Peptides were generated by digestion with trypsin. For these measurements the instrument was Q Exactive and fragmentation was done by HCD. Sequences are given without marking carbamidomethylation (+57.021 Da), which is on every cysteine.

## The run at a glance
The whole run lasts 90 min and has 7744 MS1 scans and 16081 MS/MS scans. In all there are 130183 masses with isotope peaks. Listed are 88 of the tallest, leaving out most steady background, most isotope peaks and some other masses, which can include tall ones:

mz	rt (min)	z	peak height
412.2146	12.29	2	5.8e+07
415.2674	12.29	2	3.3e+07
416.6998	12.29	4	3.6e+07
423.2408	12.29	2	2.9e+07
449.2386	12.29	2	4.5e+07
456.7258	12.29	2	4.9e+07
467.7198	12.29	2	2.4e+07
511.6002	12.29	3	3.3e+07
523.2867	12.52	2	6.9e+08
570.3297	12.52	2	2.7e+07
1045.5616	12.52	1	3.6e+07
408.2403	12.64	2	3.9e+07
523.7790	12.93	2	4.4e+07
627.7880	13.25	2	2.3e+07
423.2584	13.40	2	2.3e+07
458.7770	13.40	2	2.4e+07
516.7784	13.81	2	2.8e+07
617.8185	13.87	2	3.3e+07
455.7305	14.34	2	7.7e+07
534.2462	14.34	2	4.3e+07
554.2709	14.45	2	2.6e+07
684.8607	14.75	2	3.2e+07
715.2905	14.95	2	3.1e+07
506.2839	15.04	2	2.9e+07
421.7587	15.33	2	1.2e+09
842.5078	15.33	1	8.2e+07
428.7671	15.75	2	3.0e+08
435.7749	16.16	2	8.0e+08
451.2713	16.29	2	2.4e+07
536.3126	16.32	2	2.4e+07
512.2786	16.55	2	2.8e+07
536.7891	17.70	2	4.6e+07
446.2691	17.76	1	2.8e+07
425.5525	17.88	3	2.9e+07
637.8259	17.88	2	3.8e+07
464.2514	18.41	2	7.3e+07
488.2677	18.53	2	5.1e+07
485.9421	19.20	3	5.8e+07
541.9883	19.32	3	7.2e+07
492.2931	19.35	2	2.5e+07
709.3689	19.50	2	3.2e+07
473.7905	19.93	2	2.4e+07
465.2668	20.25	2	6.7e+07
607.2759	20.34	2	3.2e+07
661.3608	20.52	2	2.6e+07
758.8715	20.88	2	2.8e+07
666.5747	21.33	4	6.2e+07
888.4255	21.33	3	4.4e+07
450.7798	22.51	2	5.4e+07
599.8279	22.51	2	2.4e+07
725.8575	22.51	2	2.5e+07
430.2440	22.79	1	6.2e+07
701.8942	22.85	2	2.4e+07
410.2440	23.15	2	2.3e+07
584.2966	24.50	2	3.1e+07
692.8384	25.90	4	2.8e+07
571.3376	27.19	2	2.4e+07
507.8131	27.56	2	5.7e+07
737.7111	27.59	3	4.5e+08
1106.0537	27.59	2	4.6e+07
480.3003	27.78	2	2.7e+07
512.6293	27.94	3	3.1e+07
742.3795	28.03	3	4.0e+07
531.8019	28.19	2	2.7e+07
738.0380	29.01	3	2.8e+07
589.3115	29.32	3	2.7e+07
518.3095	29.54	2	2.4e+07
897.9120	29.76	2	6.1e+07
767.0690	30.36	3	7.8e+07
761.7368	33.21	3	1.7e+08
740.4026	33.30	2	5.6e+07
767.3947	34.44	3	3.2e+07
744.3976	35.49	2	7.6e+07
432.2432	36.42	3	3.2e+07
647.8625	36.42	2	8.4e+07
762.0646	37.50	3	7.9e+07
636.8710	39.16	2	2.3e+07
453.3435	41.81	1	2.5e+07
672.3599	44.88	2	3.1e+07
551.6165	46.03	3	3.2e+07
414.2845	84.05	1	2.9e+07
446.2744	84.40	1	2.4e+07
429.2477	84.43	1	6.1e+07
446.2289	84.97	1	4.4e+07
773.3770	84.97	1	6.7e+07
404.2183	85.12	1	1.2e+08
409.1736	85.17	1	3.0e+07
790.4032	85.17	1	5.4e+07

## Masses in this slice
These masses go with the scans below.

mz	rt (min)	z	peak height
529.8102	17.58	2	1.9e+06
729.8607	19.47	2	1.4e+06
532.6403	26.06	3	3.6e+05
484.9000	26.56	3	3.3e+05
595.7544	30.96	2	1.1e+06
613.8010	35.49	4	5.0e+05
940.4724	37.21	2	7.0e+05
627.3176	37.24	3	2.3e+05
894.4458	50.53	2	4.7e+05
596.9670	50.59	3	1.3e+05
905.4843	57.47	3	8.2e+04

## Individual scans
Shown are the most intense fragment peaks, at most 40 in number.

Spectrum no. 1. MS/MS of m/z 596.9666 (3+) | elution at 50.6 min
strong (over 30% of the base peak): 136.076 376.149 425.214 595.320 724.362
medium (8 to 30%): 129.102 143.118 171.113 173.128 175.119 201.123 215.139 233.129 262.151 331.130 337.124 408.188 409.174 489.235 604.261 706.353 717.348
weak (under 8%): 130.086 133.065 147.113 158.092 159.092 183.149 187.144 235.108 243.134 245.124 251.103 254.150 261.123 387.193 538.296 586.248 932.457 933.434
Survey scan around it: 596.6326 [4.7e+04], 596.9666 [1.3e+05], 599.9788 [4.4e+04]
Annotation: {"y1": 175.119, "y2": 262.151, "y3": 425.214, "y4": 538.296, "y5": 595.320, "y6": 724.362, "b4": 489.235, "b6": 717.348, "y1-NH3": 158.092, "y2-NH3": 245.124, "y3-NH3": 408.188, "y6-H2O": 706.353, "b8-H2O": 933.434, "a2": 183.149, "int. GI-CO": 143.118, "int. GI": 171.113, "int. SL-CO": 173.128, "int. SL": 201.123, "int. LE-CO": 215.139, "int. PY-CO": 233.129, "int. FS": 235.108, "int. LE": 243.134, "int. YS": 251.103, "int. PY": 261.123, "int. PYD": 376.149, "int. PYDID": 604.261, "Imm-Y": 136.076}
Potential peptides:
- LPYDIDFSLEGIYSR picked at isotope +1, near certain

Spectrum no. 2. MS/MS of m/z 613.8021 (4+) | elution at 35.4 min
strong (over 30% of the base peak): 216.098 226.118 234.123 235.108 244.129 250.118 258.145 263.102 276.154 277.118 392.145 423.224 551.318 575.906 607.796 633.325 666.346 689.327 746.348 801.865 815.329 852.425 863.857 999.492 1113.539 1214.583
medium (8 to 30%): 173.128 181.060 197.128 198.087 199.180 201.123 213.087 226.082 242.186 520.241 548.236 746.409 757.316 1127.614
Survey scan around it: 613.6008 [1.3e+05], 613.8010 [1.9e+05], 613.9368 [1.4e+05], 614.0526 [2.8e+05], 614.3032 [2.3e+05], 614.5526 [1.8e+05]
Annotation: {"y2": 276.154, "y3": 423.224, "y4": 551.318, "y5": 666.346, "y6": 852.425, "y7": 999.492, "y8": 1113.539, "y9": 1214.583, "y9²⁺": 607.796, "y10²⁺": 689.327, "y11²⁺": 746.348, "b2": 242.186, "b5": 633.325, "b6": 746.409, "y2-H2O": 258.145, "y12-NH3²⁺": 801.865, "b4-NH3²⁺": 244.129, "int. LS-CO": 173.128, "int. SQ-H2O": 198.087, "int. LS": 201.123, "int. SQ": 216.098, "int. DF-CO": 235.108, "int. DF": 263.102, "int. FE": 277.118, "int. DFE": 392.145, "int. KDFE": 520.241}
Potential peptides:
- LKDFELSQNYTNFWDKFEK, near certain

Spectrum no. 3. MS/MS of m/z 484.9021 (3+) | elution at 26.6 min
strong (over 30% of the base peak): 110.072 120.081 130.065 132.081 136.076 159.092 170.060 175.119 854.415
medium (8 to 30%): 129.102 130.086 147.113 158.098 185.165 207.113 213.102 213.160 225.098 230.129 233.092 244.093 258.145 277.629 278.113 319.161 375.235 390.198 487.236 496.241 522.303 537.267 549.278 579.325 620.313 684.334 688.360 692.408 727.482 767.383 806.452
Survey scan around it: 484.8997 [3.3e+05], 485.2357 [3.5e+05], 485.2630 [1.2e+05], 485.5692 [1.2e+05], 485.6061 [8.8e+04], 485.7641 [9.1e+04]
Annotation: {"y1": 175.119, "y4": 549.278, "y5": 620.313, "y6": 767.383, "y7": 854.415, "y8²⁺": 496.241, "y8-H2O²⁺": 487.236, "a2": 230.129, "int. HS": 225.098, "Imm-H": 110.072, "Imm-F": 120.081, "Imm-W": 159.092}
Potential peptides:
- WAGFHSFATSWR, near certain

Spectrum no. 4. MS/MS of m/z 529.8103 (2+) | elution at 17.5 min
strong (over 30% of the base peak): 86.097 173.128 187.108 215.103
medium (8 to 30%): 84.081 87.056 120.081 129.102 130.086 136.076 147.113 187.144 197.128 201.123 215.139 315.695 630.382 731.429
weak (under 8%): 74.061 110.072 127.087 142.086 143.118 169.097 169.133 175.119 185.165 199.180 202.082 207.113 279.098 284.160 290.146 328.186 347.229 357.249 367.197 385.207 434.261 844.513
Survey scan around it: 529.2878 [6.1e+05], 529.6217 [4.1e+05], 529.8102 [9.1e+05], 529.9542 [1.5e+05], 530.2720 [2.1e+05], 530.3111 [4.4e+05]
Annotation: {"y1": 147.113, "y3": 347.229, "y4": 434.261, "y6": 630.382, "y6²⁺": 315.695, "y7": 731.429, "y8": 844.513, "b2": 215.103, "b3": 328.186, "y1-H2O": 129.102, "y1-NH3": 130.086, "a2": 187.108, "int. PV-CO": 169.133, "int. TV-CO": 173.128, "int. IT-CO": 187.144, "int. PV": 197.128, "int. TV": 201.123, "int. IT": 215.139, "int. PVS": 284.160, "int. TPVS": 385.207, "Imm-T": 74.061, "Imm-K-NH3": 84.081, "Imm-L/I": 86.097}
Potential peptides:
- DVITPVSTVK, near certain

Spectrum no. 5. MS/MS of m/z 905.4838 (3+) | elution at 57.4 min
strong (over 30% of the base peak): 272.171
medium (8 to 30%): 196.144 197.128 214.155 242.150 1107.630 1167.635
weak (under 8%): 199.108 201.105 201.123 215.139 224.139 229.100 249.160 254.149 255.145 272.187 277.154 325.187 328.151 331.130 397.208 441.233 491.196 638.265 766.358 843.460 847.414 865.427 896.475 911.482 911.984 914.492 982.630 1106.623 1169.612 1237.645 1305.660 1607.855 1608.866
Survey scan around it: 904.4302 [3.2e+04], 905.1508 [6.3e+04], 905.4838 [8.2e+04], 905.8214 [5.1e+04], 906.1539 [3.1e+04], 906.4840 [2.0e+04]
Annotation: {"y2": 272.171, "y7": 843.460, "y8": 914.492, "y11": 1167.635, "y15": 1607.855, "b2": 242.150, "y2-NH3": 255.145, "y8-H2O": 896.475, "b2-H2O": 224.139, "a2": 214.155, "int. VP": 197.128, "int. PT": 199.108, "int. PM-CO": 201.105, "int. PM": 229.100, "int. PGV": 254.149, "int. PGVA": 325.187, "int. PTE": 328.151, "int. ELPG": 397.208, "int. PTEL": 441.233, "int. PMFD": 491.196, "int. PMFDF": 638.265, "int. PMFDFK": 766.358, "y15 M+1": 1608.866}
Potential peptides:
- QIPMFDFKVPTELPGVATEILDPR picked at isotope +1, very likely

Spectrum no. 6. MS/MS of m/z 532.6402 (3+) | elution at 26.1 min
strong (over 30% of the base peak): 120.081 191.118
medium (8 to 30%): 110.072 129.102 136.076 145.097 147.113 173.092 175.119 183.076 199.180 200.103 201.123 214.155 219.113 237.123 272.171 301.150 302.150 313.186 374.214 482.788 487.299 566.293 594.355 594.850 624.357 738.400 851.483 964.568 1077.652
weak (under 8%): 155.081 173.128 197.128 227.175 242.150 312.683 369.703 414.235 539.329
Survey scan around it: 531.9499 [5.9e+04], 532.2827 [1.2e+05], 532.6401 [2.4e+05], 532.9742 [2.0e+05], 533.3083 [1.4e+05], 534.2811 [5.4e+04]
Annotation: {"y1": 175.119, "y3": 374.214, "y4": 487.299, "y5": 624.357, "y5²⁺": 312.683, "y6": 738.400, "y6²⁺": 369.703, "y7": 851.483, "y8": 964.568, "y8²⁺": 482.788, "y9": 1077.652, "y9²⁺": 539.329, "b2": 219.113, "y10-NH3²⁺": 594.850, "b3-H2O": 302.150, "a2": 191.118, "int. TA-CO": 145.097, "int. TA-H2O": 155.081, "int. TA": 173.092, "int. II-CO": 199.180, "int. AQ": 200.103, "int. QI-CO": 214.155, "int. II": 227.175, "int. QI": 242.150, "int. TAQ": 301.150, "int. AQI": 313.186, "int. TAQI": 414.235, "Imm-H": 110.072, "Imm-F": 120.081}
Potential peptides:
- AFTAQIIINHIQAR, near certain

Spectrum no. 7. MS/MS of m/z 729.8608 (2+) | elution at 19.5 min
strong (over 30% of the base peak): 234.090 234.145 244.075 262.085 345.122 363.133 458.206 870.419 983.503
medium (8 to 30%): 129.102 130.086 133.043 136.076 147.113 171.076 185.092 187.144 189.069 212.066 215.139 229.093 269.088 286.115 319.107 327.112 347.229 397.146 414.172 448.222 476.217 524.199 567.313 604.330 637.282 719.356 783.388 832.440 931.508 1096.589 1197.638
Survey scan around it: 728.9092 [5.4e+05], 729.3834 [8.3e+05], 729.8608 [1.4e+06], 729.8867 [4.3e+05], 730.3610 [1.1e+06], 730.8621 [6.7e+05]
Annotation: {"y1": 147.113, "y2": 234.145, "y3": 347.229, "y5": 567.313, "y7": 783.388, "y8": 870.419, "y9": 983.503, "y10": 1096.589, "y11": 1197.638, "b2": 262.085, "b3": 363.133, "b4": 476.217, "y1-H2O": 129.102, "y1-NH3": 130.086, "b2-H2O": 244.075, "b3-H2O": 345.122, "b4-H2O": 458.206, "a1": 133.043, "a2": 234.090, "a4": 448.222, "int. TL-CO": 187.144, "int. TL": 215.139, "Imm-Y": 136.076}
Potential peptides:
- CTTLISSEGYISK, near certain

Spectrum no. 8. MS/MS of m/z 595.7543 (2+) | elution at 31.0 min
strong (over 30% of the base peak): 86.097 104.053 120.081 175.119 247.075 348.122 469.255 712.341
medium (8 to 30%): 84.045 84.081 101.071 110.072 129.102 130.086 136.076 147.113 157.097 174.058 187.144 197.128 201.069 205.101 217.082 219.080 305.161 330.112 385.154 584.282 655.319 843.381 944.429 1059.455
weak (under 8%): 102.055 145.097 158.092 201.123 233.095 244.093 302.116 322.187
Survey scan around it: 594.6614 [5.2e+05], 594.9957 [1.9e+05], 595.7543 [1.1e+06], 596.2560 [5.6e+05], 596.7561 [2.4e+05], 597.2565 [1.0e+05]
Annotation: {"y1": 175.119, "y2": 322.187, "y3": 469.255, "y4": 584.282, "y5": 655.319, "y6": 712.341, "y7": 843.381, "y8": 944.429, "y9": 1059.455, "b2": 247.075, "b3": 348.122, "y1-NH3": 158.092, "y2-NH3": 305.161, "b3-H2O": 330.112, "a2": 219.080, "int. TM-CO": 205.101, "int. DT": 217.082, "int. TM": 233.095, "int. GAD": 244.093, "Imm-M": 104.053, "Imm-F": 120.081}
Potential peptides:
- MDTMGADFFR, near certain

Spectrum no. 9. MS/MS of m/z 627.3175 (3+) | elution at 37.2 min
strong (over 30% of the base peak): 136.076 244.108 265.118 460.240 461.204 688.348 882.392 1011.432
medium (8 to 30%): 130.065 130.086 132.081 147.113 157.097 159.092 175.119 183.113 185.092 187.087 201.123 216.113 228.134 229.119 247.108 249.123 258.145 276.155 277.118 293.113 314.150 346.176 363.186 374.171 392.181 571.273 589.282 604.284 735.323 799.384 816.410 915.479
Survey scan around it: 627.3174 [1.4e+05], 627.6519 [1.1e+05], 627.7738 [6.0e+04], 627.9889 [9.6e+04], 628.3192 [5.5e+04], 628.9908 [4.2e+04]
Annotation: {"y1": 147.113, "y2": 276.155, "y3": 363.186, "y4": 460.240, "y5": 589.282, "y6": 688.348, "y7": 816.410, "y8": 915.479, "b2": 293.113, "b3": 392.181, "y1-NH3": 130.086, "y2-H2O": 258.145, "y5-H2O": 571.273, "y7-NH3": 799.384, "b3-H2O": 374.171, "a2": 265.118, "int. PS-CO": 157.097, "int. PS": 185.092, "int. EV-CO": 201.123, "int. VQ": 228.134, "int. EV": 229.119, "int. FE-CO": 249.123, "int. FE": 277.118, "int. PSFE": 461.204, "Imm-Y": 136.076}
Potential peptides:
- EYVLPSFEVQVEPSEK, near certain

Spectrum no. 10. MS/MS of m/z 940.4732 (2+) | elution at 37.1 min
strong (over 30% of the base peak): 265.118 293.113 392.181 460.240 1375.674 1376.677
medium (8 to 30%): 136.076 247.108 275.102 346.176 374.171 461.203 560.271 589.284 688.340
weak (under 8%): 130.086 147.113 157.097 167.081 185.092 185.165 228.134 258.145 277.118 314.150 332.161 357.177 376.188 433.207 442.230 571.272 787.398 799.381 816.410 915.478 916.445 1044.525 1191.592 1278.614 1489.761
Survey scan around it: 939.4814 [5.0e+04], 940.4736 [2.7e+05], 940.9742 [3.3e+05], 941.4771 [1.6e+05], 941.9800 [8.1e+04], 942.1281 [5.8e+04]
The same neutral mass as scan 9, at another charge and at about the same time. Shared peaks include that scan's b2, b3, y1, y4, y5, y7 and y8.
Annotation: {"y1": 147.113, "y4": 460.240, "y5": 589.284, "y7": 816.410, "y8": 915.478, "y9": 1044.525, "y10": 1191.592, "y11": 1278.614, "y12": 1375.674, "b2": 293.113, "b3": 392.181, "y1-NH3": 130.086, "y2-H2O": 258.145, "y4-H2O": 442.230, "y5-H2O": 571.272, "y7-NH3": 799.381, "b2-H2O": 275.102, "b3-H2O": 374.171, "a2": 265.118, "int. PS-CO": 157.097, "int. PS-H2O": 167.081, "int. PS": 185.092, "int. VQ": 228.134, "int. FE": 277.118, "int. PSF-H2O": 314.150, "int. PSF": 332.161, "int. EVQ": 357.177, "int. FEV": 376.188, "int. PSFE": 461.203, "int. PSFEV": 560.271, "Imm-Y": 136.076, "y12 M+1": 1376.677}
Potential peptides:
- EYVLPSFEVQVEPSEK, near certain

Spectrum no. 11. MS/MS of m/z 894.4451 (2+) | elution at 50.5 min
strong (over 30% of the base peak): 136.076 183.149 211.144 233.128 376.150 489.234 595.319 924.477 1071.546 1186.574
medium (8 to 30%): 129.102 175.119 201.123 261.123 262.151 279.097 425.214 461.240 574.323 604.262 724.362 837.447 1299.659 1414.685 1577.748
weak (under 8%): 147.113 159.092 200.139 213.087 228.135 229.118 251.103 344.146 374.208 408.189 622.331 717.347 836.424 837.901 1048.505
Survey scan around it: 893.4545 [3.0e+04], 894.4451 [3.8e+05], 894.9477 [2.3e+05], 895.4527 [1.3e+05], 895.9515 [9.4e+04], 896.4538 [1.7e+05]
Annotation: {"y1": 175.119, "y2": 262.151, "y3": 425.214, "y5": 595.319, "y6": 724.362, "y7": 837.447, "y8": 924.477, "y9": 1071.546, "y10": 1186.574, "y11": 1299.659, "y12": 1414.685, "y13": 1577.748, "y14²⁺": 837.901, "b2": 211.144, "b3": 374.208, "b4": 489.234, "b6": 717.347, "y3-NH3": 408.189, "a2": 183.149, "a4": 461.240, "int. SL": 201.123, "int. DI": 229.118, "int. PY-CO": 233.128, "int. YS": 251.103, "int. PY": 261.123, "int. YD": 279.097, "int. DID": 344.146, "int. PYD": 376.150, "int. PYDID": 604.262, "Imm-Y": 136.076}
Potential peptides:
- LPYDIDFSLEGIYSR, near certain

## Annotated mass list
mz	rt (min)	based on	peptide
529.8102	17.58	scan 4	DVITPVSTVK
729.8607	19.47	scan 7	CTTLISSEGYISK
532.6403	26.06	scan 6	AFTAQIIINHIQAR
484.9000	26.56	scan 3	WAGFHSFATSWR
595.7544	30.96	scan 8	MDTMGADFFR
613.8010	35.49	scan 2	LKDFELSQNYTNFWDKFEK
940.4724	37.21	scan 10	EYVLPSFEVQVEPSEK
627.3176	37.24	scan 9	EYVLPSFEVQVEPSEK
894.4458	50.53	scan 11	LPYDIDFSLEGIYSR
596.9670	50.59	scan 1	LPYDIDFSLEGIYSR picked at isotope +1
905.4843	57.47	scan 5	QIPMFDFKVPTELPGVATEILDPR picked at isotope +1